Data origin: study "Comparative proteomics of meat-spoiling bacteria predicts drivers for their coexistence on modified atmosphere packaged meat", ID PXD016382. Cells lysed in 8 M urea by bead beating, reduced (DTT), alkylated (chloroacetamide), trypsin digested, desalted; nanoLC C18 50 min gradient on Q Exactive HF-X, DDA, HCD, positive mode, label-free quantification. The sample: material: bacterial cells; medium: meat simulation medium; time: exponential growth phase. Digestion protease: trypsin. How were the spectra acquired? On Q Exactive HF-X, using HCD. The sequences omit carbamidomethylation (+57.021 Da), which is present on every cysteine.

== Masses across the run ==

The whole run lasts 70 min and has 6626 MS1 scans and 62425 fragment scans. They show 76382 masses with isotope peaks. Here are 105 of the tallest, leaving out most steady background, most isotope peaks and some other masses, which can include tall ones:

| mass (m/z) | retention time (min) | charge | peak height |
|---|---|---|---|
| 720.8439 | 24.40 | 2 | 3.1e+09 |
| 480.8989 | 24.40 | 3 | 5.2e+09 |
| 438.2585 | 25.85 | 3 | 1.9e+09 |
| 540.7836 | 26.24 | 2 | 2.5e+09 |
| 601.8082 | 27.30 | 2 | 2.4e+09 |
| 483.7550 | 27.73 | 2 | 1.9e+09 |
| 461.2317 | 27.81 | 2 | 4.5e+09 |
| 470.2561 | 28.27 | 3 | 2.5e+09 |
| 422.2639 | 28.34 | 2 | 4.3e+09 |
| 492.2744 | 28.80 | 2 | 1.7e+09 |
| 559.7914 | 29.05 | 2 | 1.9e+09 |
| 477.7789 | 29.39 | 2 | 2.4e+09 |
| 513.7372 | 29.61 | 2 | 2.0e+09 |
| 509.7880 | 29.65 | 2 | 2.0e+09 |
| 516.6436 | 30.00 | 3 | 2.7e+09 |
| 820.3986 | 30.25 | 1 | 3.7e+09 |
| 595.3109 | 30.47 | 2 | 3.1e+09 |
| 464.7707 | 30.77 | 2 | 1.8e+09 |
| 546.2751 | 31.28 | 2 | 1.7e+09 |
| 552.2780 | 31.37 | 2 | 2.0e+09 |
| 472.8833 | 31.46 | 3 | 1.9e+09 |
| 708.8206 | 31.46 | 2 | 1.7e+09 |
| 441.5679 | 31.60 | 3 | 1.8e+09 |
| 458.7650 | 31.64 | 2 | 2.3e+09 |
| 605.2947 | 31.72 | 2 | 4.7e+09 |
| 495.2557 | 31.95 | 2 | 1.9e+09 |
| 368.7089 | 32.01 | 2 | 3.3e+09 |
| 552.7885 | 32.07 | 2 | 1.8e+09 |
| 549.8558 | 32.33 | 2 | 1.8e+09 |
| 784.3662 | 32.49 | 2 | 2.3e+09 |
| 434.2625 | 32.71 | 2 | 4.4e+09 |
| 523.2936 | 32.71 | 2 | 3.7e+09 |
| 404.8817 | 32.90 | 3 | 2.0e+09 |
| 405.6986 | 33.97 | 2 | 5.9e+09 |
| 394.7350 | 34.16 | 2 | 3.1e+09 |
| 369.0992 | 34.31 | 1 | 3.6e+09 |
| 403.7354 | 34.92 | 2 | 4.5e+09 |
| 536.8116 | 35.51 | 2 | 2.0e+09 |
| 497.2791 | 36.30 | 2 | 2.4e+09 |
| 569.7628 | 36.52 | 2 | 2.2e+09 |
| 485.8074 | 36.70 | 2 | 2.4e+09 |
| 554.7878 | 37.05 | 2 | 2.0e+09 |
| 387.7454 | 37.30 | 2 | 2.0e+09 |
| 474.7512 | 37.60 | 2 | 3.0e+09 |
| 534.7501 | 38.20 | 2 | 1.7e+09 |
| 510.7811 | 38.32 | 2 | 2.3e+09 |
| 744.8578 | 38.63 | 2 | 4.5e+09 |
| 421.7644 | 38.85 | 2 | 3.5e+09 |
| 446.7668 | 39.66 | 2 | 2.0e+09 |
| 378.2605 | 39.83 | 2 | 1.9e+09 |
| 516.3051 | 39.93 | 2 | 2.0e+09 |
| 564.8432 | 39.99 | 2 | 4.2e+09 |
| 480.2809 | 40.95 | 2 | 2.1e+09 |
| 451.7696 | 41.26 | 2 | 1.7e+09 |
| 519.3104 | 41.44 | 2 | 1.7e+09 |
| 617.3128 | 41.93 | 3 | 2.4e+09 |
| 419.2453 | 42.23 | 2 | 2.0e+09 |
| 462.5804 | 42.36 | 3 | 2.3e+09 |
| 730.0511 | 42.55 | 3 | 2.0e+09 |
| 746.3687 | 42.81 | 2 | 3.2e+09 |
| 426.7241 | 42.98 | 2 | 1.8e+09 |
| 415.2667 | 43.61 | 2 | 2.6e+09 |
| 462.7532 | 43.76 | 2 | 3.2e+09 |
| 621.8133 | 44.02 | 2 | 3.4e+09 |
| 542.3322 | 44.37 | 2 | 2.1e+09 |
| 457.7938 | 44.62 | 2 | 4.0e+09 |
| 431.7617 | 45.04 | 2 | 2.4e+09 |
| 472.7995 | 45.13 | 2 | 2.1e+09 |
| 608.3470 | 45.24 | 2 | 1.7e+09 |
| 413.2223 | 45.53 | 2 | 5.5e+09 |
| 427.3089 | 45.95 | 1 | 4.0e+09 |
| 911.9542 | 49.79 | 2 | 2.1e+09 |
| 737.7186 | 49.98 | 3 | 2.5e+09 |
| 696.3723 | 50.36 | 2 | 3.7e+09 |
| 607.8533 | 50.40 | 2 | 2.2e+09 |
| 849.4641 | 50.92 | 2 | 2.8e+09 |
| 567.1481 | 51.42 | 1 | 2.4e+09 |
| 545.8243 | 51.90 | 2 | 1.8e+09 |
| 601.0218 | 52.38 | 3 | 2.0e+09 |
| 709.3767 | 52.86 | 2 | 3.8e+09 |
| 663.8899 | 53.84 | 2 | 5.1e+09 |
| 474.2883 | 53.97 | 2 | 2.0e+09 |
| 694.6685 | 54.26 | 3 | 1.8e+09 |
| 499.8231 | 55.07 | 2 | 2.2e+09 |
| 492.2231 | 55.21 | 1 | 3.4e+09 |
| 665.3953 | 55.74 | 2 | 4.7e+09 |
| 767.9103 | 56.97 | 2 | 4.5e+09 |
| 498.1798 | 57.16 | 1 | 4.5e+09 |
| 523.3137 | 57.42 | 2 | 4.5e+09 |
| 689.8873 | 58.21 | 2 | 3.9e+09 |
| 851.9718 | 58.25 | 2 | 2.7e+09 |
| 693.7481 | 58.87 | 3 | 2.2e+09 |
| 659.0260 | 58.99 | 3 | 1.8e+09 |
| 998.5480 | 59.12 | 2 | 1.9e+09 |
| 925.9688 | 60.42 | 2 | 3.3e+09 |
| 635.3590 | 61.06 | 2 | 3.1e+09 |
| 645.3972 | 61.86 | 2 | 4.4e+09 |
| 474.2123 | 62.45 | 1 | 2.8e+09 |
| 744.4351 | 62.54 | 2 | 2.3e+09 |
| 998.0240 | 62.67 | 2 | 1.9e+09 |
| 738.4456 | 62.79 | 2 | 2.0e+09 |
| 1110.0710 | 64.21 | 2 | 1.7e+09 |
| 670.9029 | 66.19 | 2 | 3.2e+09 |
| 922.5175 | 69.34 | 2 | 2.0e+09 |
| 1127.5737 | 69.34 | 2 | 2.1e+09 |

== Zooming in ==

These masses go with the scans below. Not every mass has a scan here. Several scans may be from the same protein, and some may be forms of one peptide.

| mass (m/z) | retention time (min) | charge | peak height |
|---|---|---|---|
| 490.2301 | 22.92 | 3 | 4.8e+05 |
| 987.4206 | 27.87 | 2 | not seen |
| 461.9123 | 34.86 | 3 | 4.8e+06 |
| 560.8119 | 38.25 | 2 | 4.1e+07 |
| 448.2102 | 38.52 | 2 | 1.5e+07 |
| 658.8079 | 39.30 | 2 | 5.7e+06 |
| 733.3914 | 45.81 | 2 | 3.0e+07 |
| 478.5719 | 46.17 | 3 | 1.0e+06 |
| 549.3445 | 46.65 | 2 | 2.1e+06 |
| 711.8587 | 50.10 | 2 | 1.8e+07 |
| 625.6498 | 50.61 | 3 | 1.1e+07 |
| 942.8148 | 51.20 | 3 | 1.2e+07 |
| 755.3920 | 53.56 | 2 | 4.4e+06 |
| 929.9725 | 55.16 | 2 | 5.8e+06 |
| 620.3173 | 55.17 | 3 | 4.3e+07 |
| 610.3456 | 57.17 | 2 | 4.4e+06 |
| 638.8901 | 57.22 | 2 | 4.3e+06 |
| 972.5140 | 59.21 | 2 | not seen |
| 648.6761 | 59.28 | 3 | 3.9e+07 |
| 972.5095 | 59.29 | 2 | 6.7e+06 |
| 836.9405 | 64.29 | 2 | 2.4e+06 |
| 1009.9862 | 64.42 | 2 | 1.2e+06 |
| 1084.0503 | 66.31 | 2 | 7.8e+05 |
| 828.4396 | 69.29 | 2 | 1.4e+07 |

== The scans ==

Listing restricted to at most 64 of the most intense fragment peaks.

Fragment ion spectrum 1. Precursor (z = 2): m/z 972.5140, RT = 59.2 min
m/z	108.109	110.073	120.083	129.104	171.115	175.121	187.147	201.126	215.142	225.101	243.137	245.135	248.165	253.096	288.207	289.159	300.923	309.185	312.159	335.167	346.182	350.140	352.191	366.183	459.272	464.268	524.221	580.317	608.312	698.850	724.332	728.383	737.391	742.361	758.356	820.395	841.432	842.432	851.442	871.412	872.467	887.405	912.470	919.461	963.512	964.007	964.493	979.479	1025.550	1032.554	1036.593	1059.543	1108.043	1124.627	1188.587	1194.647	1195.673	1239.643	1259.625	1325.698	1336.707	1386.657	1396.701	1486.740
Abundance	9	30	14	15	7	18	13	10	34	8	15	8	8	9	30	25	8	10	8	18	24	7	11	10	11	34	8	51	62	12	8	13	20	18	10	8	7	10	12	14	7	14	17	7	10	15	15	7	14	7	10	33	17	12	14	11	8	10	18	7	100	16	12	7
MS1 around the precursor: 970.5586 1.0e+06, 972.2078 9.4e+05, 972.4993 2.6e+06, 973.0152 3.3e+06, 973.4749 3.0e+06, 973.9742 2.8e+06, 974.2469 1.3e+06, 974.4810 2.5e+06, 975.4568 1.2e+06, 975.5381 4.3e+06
Labelled peaks: y1 +R at 175.121; y4 +AFA at 464.268; y6 +YD at 742.361; y7 +V at 841.432; y8 +A at 912.470; y9 +I at 1025.550; y10 +V at 1124.627; y11 +D at 1239.643; y12 +P at 1336.707; y13²⁺ +H at 737.391; y15²⁺ +LD at 851.442; b2 +LE at 243.137; b5 +LDH at 608.312; b7 +PD at 820.395; b8 +V at 919.461; b9 +I at 1032.554; y13-H2O²⁺ at 728.383; y15-H2O²⁺ at 842.432; a2 at 215.142; a5 at 580.317; precursor-H2O²⁺ at 963.512; internal AV at 171.115; internal DH-CO at 225.101; internal DH at 253.096; internal PDV at 312.159; internal YDA at 350.140; internal LDH at 366.183; Imm-H at 110.073; Imm-F at 120.083; precursor-H2O²⁺ isotope at 964.007
Rank 1: LELDHPDVIAVYDAFAR
Confidence in the match: very high, 99%
Close rivals: none found

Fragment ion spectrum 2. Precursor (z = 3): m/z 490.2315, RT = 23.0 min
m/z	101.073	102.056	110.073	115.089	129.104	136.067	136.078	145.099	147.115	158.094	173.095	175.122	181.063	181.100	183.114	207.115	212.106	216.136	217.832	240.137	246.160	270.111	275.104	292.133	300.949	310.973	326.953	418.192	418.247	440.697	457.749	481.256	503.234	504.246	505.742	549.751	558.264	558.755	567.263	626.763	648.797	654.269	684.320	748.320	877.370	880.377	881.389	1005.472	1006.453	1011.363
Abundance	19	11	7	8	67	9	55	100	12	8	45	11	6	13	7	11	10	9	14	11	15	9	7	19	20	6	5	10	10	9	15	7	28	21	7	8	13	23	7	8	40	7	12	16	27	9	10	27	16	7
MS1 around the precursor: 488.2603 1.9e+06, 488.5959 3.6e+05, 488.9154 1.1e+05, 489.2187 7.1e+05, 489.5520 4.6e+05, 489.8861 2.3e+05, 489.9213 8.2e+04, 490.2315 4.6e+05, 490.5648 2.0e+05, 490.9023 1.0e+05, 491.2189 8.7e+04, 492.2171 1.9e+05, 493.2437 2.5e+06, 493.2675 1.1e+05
Labelled peaks: y1 +R at 175.122; y2 +A at 246.160; y4 +EE at 504.246; y6 +ED at 748.320; y7 +E at 877.370; y8 +K at 1005.472; y8²⁺ at 503.234; y9²⁺ +Q at 567.263; y10²⁺ +Y at 648.797; y11²⁺ +A at 684.320; b2 +TA at 173.095; y1-NH3 at 158.094; y9-H2O²⁺ at 558.264; y9-NH3²⁺ at 558.755; a2 at 145.099; internal YQ at 292.133; Imm-Q at 101.073; Imm-E at 102.056; Imm-Y at 136.078
Rank 1: TAYQKEEDEEAR
Confidence in the match: very high, 99%
Close rivals: none found

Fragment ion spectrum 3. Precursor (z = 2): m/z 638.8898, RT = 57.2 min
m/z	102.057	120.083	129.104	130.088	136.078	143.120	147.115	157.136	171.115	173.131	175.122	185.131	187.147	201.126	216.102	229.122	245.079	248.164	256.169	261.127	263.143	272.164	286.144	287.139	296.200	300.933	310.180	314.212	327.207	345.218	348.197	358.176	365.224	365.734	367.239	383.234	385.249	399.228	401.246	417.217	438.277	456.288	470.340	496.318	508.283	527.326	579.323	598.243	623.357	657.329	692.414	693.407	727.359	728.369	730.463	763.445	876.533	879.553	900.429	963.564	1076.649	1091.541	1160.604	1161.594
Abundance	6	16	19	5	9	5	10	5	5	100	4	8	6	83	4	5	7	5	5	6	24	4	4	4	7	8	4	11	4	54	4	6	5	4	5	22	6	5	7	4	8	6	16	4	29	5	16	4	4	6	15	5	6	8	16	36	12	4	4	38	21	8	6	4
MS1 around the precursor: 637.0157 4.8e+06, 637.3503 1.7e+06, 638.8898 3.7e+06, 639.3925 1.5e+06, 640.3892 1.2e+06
Labelled peaks: y1 +K at 147.115; y2 +T at 248.164; y3 +P at 345.218; y4 +Y at 508.283; y5 +A at 579.323; y6 +L at 692.414; y7 +A at 763.445; y8 +I at 876.533; y9 +S at 963.564; y10 +I at 1076.649; b2 +SI at 201.126; b3 +I at 314.212; b4 +S at 401.246; y1-H2O at 129.104; y1-NH3 at 130.088; y3-H2O at 327.207; b3-H2O at 296.200; b4-H2O at 383.234; b5-H2O at 496.318; a2 at 173.131; internal IA-CO at 157.136; internal IA at 185.131; internal ALA at 256.169; internal YP at 261.127; internal SIA at 272.164; internal LAY at 348.197; internal ISIA at 385.249; Imm-Y at 136.078
Rank 1: SIISIALAYPTK
Confidence in the match: very high, 99%
Close rivals: none found

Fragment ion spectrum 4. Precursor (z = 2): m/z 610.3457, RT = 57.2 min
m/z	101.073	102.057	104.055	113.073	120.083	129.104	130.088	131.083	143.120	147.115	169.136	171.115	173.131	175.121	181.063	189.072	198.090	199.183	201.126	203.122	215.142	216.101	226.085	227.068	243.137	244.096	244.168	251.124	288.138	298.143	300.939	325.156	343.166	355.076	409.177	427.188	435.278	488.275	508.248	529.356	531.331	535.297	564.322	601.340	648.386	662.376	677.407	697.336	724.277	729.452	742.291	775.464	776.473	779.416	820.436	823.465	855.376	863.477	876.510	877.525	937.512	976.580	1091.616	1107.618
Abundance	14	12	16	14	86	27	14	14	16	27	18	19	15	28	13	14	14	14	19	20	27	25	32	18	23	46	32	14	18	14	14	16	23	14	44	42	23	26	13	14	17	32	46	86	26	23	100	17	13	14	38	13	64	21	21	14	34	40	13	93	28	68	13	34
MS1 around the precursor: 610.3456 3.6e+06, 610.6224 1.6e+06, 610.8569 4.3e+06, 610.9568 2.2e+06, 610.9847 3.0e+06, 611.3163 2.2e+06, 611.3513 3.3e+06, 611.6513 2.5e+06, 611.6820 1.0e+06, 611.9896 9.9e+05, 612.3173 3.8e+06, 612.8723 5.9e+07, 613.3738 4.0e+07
Labelled peaks: y1 +R at 175.121; y3 +FL at 435.278; y4 +E at 564.322; y5 +I at 677.407; y6 +V at 776.473; y7 +T at 877.525; y9 +DV at 1091.616; b2 +QD at 244.096; b3 +V at 343.166; b2-H2O at 226.085; b2-NH3 at 227.068; b3-H2O at 325.156; b4-NH3 at 427.188; a1 at 101.073; a2 at 216.101; precursor-H2O²⁺ at 601.340; internal VT-CO at 173.131; internal VT at 201.126; internal IE-CO at 215.142; internal IE at 243.137; Imm-E at 102.057; Imm-F at 120.083
Rank 1: QDVTVIEFLR
Confidence in the match: very high, 99%
Close rivals: none found
Probably mixed in: DDLTLMGIVSR (2+, m/z 610.33): y5 at 531.331; y6 at 662.376; y7 at 775.464; y8 at 876.510

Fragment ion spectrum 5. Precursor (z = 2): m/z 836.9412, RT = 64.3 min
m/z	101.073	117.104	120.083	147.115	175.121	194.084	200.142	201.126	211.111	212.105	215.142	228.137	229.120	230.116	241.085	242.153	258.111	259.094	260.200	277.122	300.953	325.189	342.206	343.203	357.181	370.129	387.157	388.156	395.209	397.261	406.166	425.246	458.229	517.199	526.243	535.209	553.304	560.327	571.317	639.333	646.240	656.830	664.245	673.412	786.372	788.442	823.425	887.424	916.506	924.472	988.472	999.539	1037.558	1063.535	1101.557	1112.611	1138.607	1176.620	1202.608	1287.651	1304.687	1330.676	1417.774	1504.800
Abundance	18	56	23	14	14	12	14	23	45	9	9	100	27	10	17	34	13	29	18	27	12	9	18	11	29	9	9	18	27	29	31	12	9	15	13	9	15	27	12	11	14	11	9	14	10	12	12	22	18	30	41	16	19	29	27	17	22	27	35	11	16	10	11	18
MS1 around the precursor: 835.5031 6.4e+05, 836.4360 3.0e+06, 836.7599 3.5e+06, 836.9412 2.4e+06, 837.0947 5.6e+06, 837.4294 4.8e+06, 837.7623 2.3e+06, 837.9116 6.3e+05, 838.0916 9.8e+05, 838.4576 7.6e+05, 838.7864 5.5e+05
Labelled peaks: y1 +R at 175.121; y3 +GY at 395.209; y5 +LM at 639.333; y6 +M(+15.99) at 786.372; y7 +T at 887.424; y8 +T at 988.472; y9 +L at 1101.557; y10 +T at 1202.608; y11 +Q at 1330.676; b2 +LD at 229.120; b3 +I at 342.206; b5 +QT at 571.317; y7-CH4SO at 823.425; y8-CH4SO at 924.472; y9-CH4SO at 1037.558; y10-CH4SO at 1138.607; y11-H2O²⁺ at 656.830; b2-H2O at 211.111; b5-H2O at 553.304; a2 at 201.126; internal IQT-H2O at 325.189; internal IQT at 343.203; internal DIQ at 357.181; internal DIQT at 458.229; Imm-Q at 101.073
Rank 1: LDIQTLTTM(+15.99)LMGYR at M+1
Confidence in the match: moderate, 80%
Close rivals: IDIQTLTTM(+15.99)LMGYR at M+1, very low, 15%

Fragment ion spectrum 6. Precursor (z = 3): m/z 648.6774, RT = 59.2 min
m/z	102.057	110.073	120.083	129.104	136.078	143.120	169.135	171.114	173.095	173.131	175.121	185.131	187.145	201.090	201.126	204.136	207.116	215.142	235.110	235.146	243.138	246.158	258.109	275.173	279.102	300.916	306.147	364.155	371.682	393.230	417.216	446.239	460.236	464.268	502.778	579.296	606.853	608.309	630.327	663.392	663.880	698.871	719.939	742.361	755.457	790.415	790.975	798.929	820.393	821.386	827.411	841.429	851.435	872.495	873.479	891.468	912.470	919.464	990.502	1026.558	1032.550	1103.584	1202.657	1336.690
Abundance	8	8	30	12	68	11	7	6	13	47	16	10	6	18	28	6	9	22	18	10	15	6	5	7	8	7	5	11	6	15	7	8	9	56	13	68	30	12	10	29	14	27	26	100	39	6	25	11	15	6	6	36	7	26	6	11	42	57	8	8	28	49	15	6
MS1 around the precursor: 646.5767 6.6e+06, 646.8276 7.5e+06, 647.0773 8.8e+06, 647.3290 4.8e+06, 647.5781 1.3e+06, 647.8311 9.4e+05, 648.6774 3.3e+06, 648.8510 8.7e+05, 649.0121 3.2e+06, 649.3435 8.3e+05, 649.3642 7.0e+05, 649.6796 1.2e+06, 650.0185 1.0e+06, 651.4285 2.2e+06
The same neutral mass as scan 1, in a different charge state and at about the same time. The peaks in common include scan 1's b8, b9, y1, y4, y6, y7, y8 and y15²⁺.
Labelled peaks: y1 +R at 175.121; y2 +A at 246.158; y3 +F at 393.230; y4 +A at 464.268; y5 +D at 579.296; y6 +Y at 742.361; y6²⁺ at 371.682; y7 +V at 841.429; y8 +A at 912.470; y15²⁺ at 851.435; b2 +LE at 243.138; b5 +LDH at 608.309; b7 +PD at 820.393; b8 +V at 919.464; b8²⁺ at 460.236; b9 +I at 1032.550; b10 +A at 1103.584; b11 +V at 1202.657; a2 at 215.142; a8 at 891.468; internal AV-CO at 143.120; internal AV at 171.114; internal IA at 185.131; internal YD at 279.102; Imm-E at 102.057; Imm-H at 110.073; Imm-F at 120.083; Imm-Y at 136.078
Rank 1: LELDHPDVIAVYDAFAR
Confidence in the match: very high, 99%
Close rivals: none found

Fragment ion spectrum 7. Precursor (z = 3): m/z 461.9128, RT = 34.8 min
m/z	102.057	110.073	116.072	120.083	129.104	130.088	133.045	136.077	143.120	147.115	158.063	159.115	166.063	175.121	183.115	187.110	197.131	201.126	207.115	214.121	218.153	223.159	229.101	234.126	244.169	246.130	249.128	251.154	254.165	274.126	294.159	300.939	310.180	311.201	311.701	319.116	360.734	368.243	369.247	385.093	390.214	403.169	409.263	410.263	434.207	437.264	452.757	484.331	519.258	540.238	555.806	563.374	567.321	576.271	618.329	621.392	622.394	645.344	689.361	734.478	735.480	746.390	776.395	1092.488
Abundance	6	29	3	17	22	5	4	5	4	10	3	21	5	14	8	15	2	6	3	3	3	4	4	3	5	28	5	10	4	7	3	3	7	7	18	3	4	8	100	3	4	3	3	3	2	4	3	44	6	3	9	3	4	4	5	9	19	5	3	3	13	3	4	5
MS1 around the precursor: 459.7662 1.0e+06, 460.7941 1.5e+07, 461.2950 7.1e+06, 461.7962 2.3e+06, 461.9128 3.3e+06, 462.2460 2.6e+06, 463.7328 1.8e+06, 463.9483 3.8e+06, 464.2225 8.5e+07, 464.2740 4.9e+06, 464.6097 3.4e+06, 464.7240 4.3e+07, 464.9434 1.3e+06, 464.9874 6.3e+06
Labelled peaks: y1 +R at 175.121; y4 +PVI at 484.331; y6²⁺ +PR at 369.247; y9²⁺ +EED at 555.806; b2 +CI at 274.126; b3 +E at 403.169; y6-NH3²⁺ at 360.734; a1 at 133.045; a2 at 246.130; internal PRPVI at 563.374; Imm-E at 102.057
Rank 1: CIEEDPRPVIR
Confidence in the match: very high, 98%
Close rivals: none found

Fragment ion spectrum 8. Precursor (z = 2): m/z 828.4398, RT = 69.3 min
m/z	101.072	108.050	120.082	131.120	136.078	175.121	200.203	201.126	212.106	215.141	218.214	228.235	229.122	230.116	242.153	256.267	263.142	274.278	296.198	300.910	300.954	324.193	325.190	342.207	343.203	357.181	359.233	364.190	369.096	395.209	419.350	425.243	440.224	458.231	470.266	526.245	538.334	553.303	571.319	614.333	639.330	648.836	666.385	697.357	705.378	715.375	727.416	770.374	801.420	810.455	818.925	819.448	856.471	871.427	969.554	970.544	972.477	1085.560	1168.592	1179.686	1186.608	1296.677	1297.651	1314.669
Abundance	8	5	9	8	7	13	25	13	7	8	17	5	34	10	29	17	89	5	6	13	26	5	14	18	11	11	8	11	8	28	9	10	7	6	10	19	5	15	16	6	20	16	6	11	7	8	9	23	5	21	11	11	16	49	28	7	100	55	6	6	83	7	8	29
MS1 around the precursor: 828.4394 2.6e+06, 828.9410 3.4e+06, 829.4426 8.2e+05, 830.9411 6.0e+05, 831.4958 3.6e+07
Labelled peaks: y1 +R at 175.121; y3 +GY at 395.209; y4 +M at 526.245; y5 +L at 639.330; y6 +M at 770.374; y7 +T at 871.427; y8 +T at 972.477; y9 +L at 1085.560; y10 +T at 1186.608; y11 +Q at 1314.669; b2 +LD at 229.122; b3 +I at 342.207; b4 +Q at 470.266; b5 +T at 571.319; y10-H2O at 1168.592; y11-NH3 at 1297.651; y11-H2O²⁺ at 648.836; y12-H2O²⁺ at 705.378; b3-H2O at 324.193; b5-H2O at 553.303; b6-H2O at 666.385; a2 at 201.126; internal QT-H2O at 212.106; internal TL at 215.141; internal QT at 230.116; internal IQ at 242.153; internal IQT-H2O at 325.190; internal IQT at 343.203; internal DIQ at 357.181; internal DIQT at 458.231; Imm-Q at 101.072; Imm-Y at 136.078
Rank 1: LDIQTLTTMLMGYR
Confidence in the match: high, 85%
Close rivals: IDIQTLTTMLMGYR, very low, 10%

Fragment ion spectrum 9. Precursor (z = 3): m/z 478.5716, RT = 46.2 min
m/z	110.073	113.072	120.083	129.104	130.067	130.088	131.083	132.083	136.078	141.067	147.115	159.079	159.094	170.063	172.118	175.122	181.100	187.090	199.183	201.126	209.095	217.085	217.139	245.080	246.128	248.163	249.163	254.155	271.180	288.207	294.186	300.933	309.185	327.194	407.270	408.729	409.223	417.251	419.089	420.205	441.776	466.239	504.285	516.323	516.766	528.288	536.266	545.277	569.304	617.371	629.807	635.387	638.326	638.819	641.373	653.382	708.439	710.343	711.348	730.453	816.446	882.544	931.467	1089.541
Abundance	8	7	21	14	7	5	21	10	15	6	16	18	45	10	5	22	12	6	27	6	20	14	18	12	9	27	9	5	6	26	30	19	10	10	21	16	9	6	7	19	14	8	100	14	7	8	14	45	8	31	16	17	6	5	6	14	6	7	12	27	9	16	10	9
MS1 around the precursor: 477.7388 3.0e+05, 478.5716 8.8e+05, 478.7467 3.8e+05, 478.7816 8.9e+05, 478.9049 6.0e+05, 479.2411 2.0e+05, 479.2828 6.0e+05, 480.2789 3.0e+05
Labelled peaks: y1 +R at 175.122; y2 +L at 288.207; y4 +DI at 516.323; y5 +H at 653.382; y5²⁺ at 327.194; y6 +Y at 816.446; y6²⁺ at 408.729; y7 +D at 931.467; y7²⁺ at 466.239; y8²⁺ +T at 516.766; y9 +G at 1089.541; y9²⁺ at 545.277; y10²⁺ +W at 638.326; b2 +AS at 159.079; y2-NH3 at 271.180; y9-H2O²⁺ at 536.266; y10-NH3²⁺ at 629.807; b2-H2O at 141.067; a2 at 131.083; Imm-H at 110.073; Imm-Y at 136.078; Imm-W at 159.094
Rank 1: ASWGTDYHDILR
Confidence in the match: very high, 99%
Close rivals: none found
Probably mixed in: EPLISELR (2+, m/z 478.78): y3 at 417.251; y4 at 504.285; y5 at 617.371; y6 at 730.453

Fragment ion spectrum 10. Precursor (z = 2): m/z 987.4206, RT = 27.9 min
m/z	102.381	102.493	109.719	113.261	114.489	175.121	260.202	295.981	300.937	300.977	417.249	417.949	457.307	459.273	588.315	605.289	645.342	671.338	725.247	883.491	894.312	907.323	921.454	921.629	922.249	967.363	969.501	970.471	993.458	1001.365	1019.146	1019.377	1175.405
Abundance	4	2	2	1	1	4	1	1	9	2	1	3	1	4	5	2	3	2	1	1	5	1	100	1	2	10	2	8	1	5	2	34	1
Labelled peaks: none made
Rank 1: unidentified

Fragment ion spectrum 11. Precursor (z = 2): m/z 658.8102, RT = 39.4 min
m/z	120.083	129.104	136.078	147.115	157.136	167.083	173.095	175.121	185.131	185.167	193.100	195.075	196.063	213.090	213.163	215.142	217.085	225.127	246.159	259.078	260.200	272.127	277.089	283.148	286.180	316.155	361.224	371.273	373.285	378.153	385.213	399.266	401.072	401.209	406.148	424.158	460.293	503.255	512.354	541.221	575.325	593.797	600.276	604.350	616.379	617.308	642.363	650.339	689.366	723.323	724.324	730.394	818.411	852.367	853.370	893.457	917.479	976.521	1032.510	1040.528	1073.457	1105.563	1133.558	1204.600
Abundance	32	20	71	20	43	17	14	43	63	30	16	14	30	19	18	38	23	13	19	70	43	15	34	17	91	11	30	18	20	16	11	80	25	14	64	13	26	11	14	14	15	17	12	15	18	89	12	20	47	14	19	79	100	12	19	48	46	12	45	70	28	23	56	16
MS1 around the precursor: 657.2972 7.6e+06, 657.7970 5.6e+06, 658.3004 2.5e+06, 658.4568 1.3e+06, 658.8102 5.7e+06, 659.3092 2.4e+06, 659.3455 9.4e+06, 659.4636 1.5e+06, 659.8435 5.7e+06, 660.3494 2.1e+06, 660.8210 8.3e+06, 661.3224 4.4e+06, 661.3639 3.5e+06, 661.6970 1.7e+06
Labelled peaks: y1 +R at 175.121; y2 +A at 246.159; y5 +NQE at 617.308; y6 +I at 730.394; y7 +Y at 893.457; y8 +F at 1040.528; b2 +EM(+15.99) at 277.089; b3 +F at 424.158; y5-NH3 at 600.276; b2-CH4SO at 213.090; b2-H2O at 259.078; b3-H2O at 406.148; Imm-F at 120.083; Imm-Y at 136.078
Rank 1: EM(+15.99)FYINQEAR
Confidence in the match: very high, 99%
Close rivals: none found
Probably mixed in: LATDVENDVSVR (2+, m/z 659.34): b2 at 185.131; b3 at 286.180; y3 at 361.224; b4 at 401.209; y4 at 460.293; y5 at 575.325; y6 at 689.366; y7 at 818.411; y8 at 917.479; y9 at 1032.510; y10 at 1133.558; y11 at 1204.600

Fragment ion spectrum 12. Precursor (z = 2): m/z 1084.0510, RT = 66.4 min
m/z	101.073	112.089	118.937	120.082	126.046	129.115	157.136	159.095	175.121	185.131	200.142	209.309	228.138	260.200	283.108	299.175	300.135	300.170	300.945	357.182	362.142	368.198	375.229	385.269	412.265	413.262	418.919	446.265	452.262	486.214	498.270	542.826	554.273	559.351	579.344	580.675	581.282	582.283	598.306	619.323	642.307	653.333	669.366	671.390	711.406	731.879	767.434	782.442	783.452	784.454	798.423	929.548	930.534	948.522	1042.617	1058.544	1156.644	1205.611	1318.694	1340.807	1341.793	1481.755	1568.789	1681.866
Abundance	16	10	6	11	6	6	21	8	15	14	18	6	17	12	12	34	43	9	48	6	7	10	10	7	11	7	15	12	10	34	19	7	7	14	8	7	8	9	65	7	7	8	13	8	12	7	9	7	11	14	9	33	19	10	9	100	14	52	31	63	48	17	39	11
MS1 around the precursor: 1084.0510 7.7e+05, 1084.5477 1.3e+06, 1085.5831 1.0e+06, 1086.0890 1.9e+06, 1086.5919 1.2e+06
Labelled peaks: y1 +R at 175.121; y4 +PYY at 598.306; y6 +SI at 798.423; y8 +PY at 1058.544; y9 +F at 1205.611; y10 +L at 1318.694; y11 +Y at 1481.755; y12 +S at 1568.789; y13 +I at 1681.866; b3 +NGQ at 300.135; b4 +W at 486.214; b3-NH3 at 283.108; b5-H2O at 581.282; b5-NH3 at 582.283; Imm-Q at 101.073; Imm-R-NH3 at 112.089; Imm-F at 120.082; Imm-R at 129.115; Imm-W at 159.095
Rank 1: NGQWISYLFPYSIPYYR
Confidence in the match: very high, 99%
Close rivals: none found

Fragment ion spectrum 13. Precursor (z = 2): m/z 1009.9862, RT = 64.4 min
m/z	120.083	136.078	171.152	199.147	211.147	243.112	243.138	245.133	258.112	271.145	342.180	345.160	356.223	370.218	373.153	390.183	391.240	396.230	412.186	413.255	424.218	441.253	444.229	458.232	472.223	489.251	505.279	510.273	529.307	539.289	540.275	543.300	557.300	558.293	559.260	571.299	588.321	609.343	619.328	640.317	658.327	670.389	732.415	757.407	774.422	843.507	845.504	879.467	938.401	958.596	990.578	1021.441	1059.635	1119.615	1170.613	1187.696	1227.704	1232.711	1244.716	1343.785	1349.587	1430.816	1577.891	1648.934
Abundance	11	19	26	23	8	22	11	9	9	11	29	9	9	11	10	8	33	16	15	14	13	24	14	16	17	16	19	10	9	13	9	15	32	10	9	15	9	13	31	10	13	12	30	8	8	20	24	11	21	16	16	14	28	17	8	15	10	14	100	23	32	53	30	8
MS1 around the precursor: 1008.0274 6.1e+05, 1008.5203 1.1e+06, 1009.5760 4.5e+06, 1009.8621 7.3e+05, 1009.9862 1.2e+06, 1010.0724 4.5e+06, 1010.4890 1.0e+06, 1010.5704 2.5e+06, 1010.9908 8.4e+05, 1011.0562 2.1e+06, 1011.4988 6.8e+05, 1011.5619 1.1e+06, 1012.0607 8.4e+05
Labelled peaks: y7 at 938.401; y11 at 1349.587; b4 at 458.232; b5 +V at 557.300; b6 +I at 670.389; b5-H2O at 539.289; b5-NH3 at 540.275; a5 at 529.307; Imm-F at 120.083; Imm-Y at 136.078
Rank 1: SLEQVIPQGEPYFSDYF
Confidence in the match: high, 90%
Close rivals: none found

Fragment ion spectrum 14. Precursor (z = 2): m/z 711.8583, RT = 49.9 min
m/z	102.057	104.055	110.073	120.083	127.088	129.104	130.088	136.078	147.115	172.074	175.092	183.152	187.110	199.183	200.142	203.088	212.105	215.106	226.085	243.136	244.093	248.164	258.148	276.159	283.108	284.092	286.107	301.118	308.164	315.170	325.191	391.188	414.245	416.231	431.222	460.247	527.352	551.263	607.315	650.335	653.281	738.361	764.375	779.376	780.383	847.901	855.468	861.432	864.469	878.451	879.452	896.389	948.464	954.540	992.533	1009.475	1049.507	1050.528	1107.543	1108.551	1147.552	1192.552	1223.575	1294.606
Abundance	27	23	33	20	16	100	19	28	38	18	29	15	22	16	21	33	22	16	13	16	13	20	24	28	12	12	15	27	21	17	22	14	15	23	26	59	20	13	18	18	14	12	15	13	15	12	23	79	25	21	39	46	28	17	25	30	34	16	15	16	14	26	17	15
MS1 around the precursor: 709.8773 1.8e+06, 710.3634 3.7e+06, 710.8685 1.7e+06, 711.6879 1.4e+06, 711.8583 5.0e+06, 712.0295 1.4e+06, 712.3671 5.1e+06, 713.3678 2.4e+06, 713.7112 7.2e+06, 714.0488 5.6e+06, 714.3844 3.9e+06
Labelled peaks: y1 +K at 147.115; y2 +E at 276.159; y3 +D at 391.188; y5 +FD at 653.281; y7 +GW at 896.389; y8 +I at 1009.475; y9 +V at 1108.551; y10 +D at 1223.575; y11 +A at 1294.606; b2 +KA at 200.142; b3 +D at 315.170; b4 +V at 414.245; b10 at 1147.552; y1-H2O at 129.104; y1-NH3 at 130.088; y2-H2O at 258.148; Imm-E at 102.057; Imm-F at 120.083
Rank 1: KADVIGWFDDEK
Confidence in the match: very high, 99%
Close rivals: none found

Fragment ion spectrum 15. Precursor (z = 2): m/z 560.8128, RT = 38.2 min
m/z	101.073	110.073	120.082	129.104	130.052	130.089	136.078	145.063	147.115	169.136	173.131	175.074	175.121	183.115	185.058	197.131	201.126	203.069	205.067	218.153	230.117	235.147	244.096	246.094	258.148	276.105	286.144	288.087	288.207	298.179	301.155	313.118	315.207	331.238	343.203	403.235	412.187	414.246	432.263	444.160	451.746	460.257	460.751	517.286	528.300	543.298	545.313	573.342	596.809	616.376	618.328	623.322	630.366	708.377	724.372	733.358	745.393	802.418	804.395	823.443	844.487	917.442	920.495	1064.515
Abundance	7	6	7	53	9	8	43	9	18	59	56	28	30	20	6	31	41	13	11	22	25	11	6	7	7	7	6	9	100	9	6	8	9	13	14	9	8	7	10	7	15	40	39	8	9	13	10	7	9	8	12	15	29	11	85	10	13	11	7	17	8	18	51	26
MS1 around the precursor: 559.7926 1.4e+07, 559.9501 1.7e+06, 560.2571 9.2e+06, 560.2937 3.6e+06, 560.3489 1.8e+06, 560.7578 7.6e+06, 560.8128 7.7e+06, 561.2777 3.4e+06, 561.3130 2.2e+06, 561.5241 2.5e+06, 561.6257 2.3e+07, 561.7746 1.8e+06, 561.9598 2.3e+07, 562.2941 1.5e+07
Labelled peaks: y1 +R at 175.121; y3 +VE at 403.235; y5 +GY at 623.322; y6 +T at 724.372; y7 +V at 823.443; y8 +P at 920.495; y8²⁺ at 460.751; b2 +TV at 201.126; b3 +P at 298.179; y8-H2O²⁺ at 451.746; b2-H2O at 183.115; a2 at 173.131; internal VTG at 258.148; Imm-Y at 136.078
Rank 1: TVPVTGYVER
Confidence in the match: very high, 98%
Close rivals: none found

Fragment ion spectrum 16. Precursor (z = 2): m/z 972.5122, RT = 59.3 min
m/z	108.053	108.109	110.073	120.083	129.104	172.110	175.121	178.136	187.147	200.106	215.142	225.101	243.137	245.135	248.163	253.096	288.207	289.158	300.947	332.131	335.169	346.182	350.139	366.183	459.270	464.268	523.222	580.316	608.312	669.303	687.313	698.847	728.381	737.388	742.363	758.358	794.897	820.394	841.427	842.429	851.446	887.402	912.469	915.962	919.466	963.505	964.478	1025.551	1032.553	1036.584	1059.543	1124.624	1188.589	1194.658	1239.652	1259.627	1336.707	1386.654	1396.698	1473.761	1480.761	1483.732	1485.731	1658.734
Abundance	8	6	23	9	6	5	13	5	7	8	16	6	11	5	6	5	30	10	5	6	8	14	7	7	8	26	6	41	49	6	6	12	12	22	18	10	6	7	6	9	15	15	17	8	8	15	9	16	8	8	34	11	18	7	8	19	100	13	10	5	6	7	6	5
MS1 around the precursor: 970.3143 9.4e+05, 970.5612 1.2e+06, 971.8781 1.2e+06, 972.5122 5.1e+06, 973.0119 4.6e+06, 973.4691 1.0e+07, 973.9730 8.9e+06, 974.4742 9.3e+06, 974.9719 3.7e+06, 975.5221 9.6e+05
Same neutral mass as scan 6, in a different charge state and at about the same time. Recurring here: that scan's b8, b9, y1, y4, y6, y7, y8 and y15²⁺.
Labelled peaks: y1 +R at 175.121; y4 +AFA at 464.268; y6 +YD at 742.363; y7 +V at 841.427; y8 +A at 912.469; y9 +I at 1025.551; y10 +V at 1124.624; y11 +D at 1239.652; y12 +P at 1336.707; y13 +H at 1473.761; y13²⁺ at 737.388; y14²⁺ +D at 794.897; y15²⁺ +L at 851.446; y16²⁺ +E at 915.962; b2 +LE at 243.137; b5 +LDH at 608.312; b7 +PD at 820.394; b8 +V at 919.466; b9 +I at 1032.553; b13 at 1480.761; y13-H2O²⁺ at 728.381; y15-H2O²⁺ at 842.429; a2 at 215.142; a5 at 580.316; precursor-H2O²⁺ at 963.505; internal DH-CO at 225.101; internal DH at 253.096; internal YDA at 350.139; internal LDH at 366.183; Imm-H at 110.073; Imm-F at 120.083
Rank 1: LELDHPDVIAVYDAFAR
Confidence in the match: very high, 99%
Close rivals: none found

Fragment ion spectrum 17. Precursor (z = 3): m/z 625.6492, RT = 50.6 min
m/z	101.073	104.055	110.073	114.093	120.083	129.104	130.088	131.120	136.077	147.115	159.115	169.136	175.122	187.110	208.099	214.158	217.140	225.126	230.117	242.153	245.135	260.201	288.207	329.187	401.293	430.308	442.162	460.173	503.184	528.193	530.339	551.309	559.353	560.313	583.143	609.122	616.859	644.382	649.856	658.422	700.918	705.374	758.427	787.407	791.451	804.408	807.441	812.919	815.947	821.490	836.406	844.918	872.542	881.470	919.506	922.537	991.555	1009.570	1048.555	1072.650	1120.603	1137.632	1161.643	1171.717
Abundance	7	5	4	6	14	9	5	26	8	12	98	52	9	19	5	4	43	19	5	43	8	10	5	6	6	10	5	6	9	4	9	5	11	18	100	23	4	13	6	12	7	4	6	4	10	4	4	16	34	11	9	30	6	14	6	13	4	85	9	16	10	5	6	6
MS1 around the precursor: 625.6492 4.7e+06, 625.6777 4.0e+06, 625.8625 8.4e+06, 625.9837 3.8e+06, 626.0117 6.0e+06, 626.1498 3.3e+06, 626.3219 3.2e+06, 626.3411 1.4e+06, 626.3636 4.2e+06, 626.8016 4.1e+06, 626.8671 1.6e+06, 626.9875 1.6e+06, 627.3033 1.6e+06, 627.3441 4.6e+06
Labelled peaks: y1 +R at 175.122; y2 +L at 288.207; y3 +L at 401.293; y4 +E at 530.339; y5 +N at 644.382; y6 +F at 791.451; y7 +Q at 919.506; y8 +E at 1048.555; y9 +L at 1161.643; y10²⁺ +H at 649.856; y12²⁺ +M(+15.99)Q at 787.407; y13²⁺ +D at 844.918; b2 +SV at 187.110; y11-NH3²⁺ at 705.374; y13-CH4SO²⁺ at 812.919; y13-NH3²⁺ at 836.406; a2 at 159.115; internal DM(+15.99)QH at 528.193; Imm-Q at 101.073; Imm-M at 104.055; Imm-H at 110.073; Imm-F at 120.083
Rank 1: SVDM(+15.99)QHLEQFNELLR
Confidence in the match: very high, 99%
Close rivals: none found
Probably mixed in: IQSTYVEGLLK (2+, m/z 625.86): y1 at 147.115; b2 at 242.153; y2 at 260.201; b3 at 329.187; y4 at 430.308; y5 at 559.353; y6 at 658.422; y7 at 821.490; y8 at 922.537; y9 at 1009.570; y10 at 1137.632

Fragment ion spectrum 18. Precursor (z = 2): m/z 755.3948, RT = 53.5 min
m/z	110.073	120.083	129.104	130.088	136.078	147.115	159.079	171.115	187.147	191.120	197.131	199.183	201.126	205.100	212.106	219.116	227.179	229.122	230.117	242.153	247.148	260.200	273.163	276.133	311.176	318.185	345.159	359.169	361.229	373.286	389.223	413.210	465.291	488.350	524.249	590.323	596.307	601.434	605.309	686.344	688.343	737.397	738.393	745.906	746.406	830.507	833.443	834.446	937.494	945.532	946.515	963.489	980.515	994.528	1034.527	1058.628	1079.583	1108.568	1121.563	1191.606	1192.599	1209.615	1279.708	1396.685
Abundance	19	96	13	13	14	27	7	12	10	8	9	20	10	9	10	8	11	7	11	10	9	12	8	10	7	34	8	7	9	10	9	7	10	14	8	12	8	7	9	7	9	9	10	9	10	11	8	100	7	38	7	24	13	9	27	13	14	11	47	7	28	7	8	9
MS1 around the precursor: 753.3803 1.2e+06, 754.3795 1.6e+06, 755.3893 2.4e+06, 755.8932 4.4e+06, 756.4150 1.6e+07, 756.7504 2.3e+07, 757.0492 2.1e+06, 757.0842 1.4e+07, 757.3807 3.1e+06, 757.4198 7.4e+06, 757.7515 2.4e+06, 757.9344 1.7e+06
Labelled peaks: y1 +K at 147.115; y5 at 590.323; y6 +F at 737.397; y7 +P at 834.446; y8 +E at 963.489; y9 +A at 1034.527; y10 +S at 1121.563; y11 +A at 1192.599; y13 +GF at 1396.685; b2 +IG at 171.115; b3 +F at 318.185; b4 +A at 389.223; y1-H2O at 129.104; y1-NH3 at 130.088; a4 at 361.229; internal AS at 159.079; internal FA-CO at 191.120; internal GF at 205.100; internal FA at 219.116; internal PFSNLE at 688.343; Imm-F at 120.083
Rank 1: IGFASAEPFSNLEK
Confidence in the match: very high, 98%
Close rivals: none found
Probably mixed in: QTSIVELTIYEGR (2+, m/z 754.91): b2 at 230.117; y4 at 524.249; y8 at 980.515; y9 at 1079.583; y11 at 1279.708

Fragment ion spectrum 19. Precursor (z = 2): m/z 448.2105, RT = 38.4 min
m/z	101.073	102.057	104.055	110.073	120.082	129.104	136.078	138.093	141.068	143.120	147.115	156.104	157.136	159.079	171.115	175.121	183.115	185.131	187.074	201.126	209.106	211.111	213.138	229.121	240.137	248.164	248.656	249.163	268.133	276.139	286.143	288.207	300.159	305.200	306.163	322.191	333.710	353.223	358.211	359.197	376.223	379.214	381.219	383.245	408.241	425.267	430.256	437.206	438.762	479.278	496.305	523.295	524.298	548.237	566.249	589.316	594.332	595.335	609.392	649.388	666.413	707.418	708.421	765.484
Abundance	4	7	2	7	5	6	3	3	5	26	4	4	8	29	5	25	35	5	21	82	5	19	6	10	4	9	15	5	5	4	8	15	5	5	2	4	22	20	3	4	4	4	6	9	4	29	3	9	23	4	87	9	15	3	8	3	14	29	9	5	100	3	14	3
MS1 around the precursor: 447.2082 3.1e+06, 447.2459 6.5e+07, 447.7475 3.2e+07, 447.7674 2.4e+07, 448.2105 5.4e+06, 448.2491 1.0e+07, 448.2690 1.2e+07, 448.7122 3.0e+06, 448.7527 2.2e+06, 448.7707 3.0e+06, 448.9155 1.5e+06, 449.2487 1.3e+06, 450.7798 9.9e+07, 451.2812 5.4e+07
Labelled peaks: y1 +R at 175.121; y2 +M at 306.163; y3 +M at 437.206; y4 +E at 566.249; y4-H2O at 548.237; a1 at 102.057; Imm-M at 104.055
Rank 1: ESLEMMR
Confidence in the match: high, 90%
Close rivals: none found

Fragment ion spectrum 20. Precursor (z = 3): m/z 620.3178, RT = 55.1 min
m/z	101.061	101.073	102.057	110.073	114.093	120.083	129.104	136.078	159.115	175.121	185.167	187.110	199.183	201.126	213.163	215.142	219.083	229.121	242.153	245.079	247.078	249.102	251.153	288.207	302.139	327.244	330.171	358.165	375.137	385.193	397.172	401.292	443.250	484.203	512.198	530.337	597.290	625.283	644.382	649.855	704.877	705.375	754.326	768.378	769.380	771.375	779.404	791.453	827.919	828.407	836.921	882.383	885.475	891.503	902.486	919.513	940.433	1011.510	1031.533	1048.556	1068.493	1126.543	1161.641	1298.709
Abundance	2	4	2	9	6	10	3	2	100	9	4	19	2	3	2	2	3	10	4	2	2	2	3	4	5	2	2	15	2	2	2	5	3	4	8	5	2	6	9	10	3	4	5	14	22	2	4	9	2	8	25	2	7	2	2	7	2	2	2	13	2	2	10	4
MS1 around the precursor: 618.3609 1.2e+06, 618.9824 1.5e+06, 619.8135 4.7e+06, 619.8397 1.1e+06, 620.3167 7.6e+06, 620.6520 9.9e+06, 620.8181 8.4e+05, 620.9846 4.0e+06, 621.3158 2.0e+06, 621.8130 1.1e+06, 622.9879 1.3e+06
Compared with scan 17, this peptide measures about 15.99 Da lighter. Recurring here: that scan's y3, y4, y5, y6, y7, y8, y9 and y10²⁺. Shifted by that mass, divided by the ion's charge: that scan's y12²⁺ to 779.404, y13²⁺ to 836.921.
Labelled peaks: y1 +R at 175.121; y2 +L at 288.207; y3 +L at 401.292; y4 +E at 530.337; y5 +N at 644.382; y6 +F at 791.453; y7 +Q at 919.513; y8 +E at 1048.556; y9 +L at 1161.641; y10 +H at 1298.709; y10²⁺ at 649.855; y12²⁺ +MQ at 779.404; y13²⁺ +D at 836.921; b2 +SV at 187.110; b3 +D at 302.139; b8 at 940.433; b9 +Q at 1068.493; y7-NH3 at 902.486; y8-NH3 at 1031.533; y11-H2O²⁺ at 704.877; y11-NH3²⁺ at 705.375; y13-H2O²⁺ at 827.919; y13-NH3²⁺ at 828.407; a2 at 159.115; internal DM-CO at 219.083; internal DM at 247.078; internal HL at 251.153; internal DMQ at 375.137; internal MQH at 397.172; internal DMQH at 512.198; Imm-Q at 101.073; Imm-E at 102.057; Imm-H at 110.073; Imm-F at 120.083
Rank 1: SVDMQHLEQFNELLR
Confidence in the match: very high, 99%
Close rivals: none found

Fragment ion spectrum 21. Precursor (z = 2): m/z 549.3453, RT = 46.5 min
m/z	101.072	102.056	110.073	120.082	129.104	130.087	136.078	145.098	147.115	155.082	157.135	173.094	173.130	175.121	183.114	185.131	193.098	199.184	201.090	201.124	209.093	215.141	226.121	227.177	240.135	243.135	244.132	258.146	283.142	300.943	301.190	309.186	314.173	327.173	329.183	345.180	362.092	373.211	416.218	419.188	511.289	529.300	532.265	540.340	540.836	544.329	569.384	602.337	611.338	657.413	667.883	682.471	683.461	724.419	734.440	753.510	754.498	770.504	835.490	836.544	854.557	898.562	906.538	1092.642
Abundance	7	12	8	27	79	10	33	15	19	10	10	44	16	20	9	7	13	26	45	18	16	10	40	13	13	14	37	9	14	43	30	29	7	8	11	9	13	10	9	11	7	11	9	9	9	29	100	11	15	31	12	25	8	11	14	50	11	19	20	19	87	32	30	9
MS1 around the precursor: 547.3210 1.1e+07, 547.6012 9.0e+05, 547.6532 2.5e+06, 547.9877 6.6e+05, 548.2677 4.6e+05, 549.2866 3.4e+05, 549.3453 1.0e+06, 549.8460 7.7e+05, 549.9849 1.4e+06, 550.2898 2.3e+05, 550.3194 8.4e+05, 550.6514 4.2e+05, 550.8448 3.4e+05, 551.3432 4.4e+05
Labelled peaks: y1 +R at 175.121; y5 at 569.384; y6 +L at 682.471; y7 +A at 753.510; y8 +T at 854.557; b2 +DK at 244.132; b3 +T at 345.180; b4 +A at 416.218; b5 +L at 529.300; y8-H2O at 836.544; b2-H2O at 226.121; b3-H2O at 327.173; b5-H2O at 511.289; b9-NH3 at 906.538; precursor-H2O²⁺ at 540.340; precursor-NH3²⁺ at 540.836; internal KTA at 301.190
Rank 1: DKTALPALLR
Confidence in the match: very high, 99%
Close rivals: none found

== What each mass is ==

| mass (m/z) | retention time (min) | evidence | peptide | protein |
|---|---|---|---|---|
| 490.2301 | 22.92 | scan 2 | TAYQKEEDEEAR | queG |
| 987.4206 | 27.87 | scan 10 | unknown | - |
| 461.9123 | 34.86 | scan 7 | CIEEDPRPVIR | queG |
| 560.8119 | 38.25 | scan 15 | TVPVTGYVER | GNAT family N-acetyltransferase (A0AAW9JU23) |
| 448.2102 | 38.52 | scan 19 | ESLEMMR | GNAT family N-acetyltransferase (A0AAW9JU23) |
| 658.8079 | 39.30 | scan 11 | EM(+15.99)FYINQEAR | GNAT family N-acetyltransferase (A0AAW9JU23) |
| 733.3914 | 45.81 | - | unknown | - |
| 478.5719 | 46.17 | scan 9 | ASWGTDYHDILR | queG |
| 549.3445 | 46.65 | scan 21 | DKTALPALLR | queG |
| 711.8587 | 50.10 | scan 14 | KADVIGWFDDEK | GNAT family N-acetyltransferase (A0AAW9JU23) |
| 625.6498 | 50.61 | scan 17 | SVDM(+15.99)QHLEQFNELLR | GNAT family N-acetyltransferase (A0AAW9JU23) |
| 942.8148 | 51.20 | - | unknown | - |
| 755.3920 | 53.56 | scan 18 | IGFASAEPFSNLEK | queG |
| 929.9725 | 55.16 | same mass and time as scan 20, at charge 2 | SVDMQHLEQFNELLR | GNAT family N-acetyltransferase (A0AAW9JU23) |
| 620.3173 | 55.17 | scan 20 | SVDMQHLEQFNELLR | GNAT family N-acetyltransferase (A0AAW9JU23) |
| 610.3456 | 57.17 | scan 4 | QDVTVIEFLR | queG |
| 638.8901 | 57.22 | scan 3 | SIISIALAYPTK | queG |
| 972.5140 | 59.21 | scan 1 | LELDHPDVIAVYDAFAR | GNAT family N-acetyltransferase (A0AAW9JU23) |
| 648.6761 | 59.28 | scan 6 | LELDHPDVIAVYDAFAR | GNAT family N-acetyltransferase (A0AAW9JU23) |
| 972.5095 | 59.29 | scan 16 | LELDHPDVIAVYDAFAR | GNAT family N-acetyltransferase (A0AAW9JU23) |
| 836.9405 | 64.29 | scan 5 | LDIQTLTTM(+15.99)LMGYR at M+1 (I or L uncertain) | GNAT family N-acetyltransferase (A0AAW9JU23) |
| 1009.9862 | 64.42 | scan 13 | SLEQVIPQGEPYFSDYF | GNAT family N-acetyltransferase (A0AAW9JU23) |
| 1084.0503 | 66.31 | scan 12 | NGQWISYLFPYSIPYYR | GNAT family N-acetyltransferase (A0AAW9JU23) |
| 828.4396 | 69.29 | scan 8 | LDIQTLTTMLMGYR | GNAT family N-acetyltransferase (A0AAW9JU23) |

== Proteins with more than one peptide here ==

- Scans 1, 5, 6, 8, 11, 12, 13, 14, 15, 16, 17, 19 and 20: 9 peptides of GNAT family N-acetyltransferase (RAK27_10150, A0AAW9JU23). These scans cover residues 14-28, 58-69, 114-120, 122-138, 161-187, 241-250, 357-370 and 390-406 of its 406 residues.
- Scans 2, 3, 4, 7, 9, 18 and 21: 7 peptides of tRNA epoxyqueuosine(34) reductase QueG (queG, A0AAW9KA88). These scans cover residues 24-37, 71-82, 101-112, 316-336 and 350-371 of its 386 residues.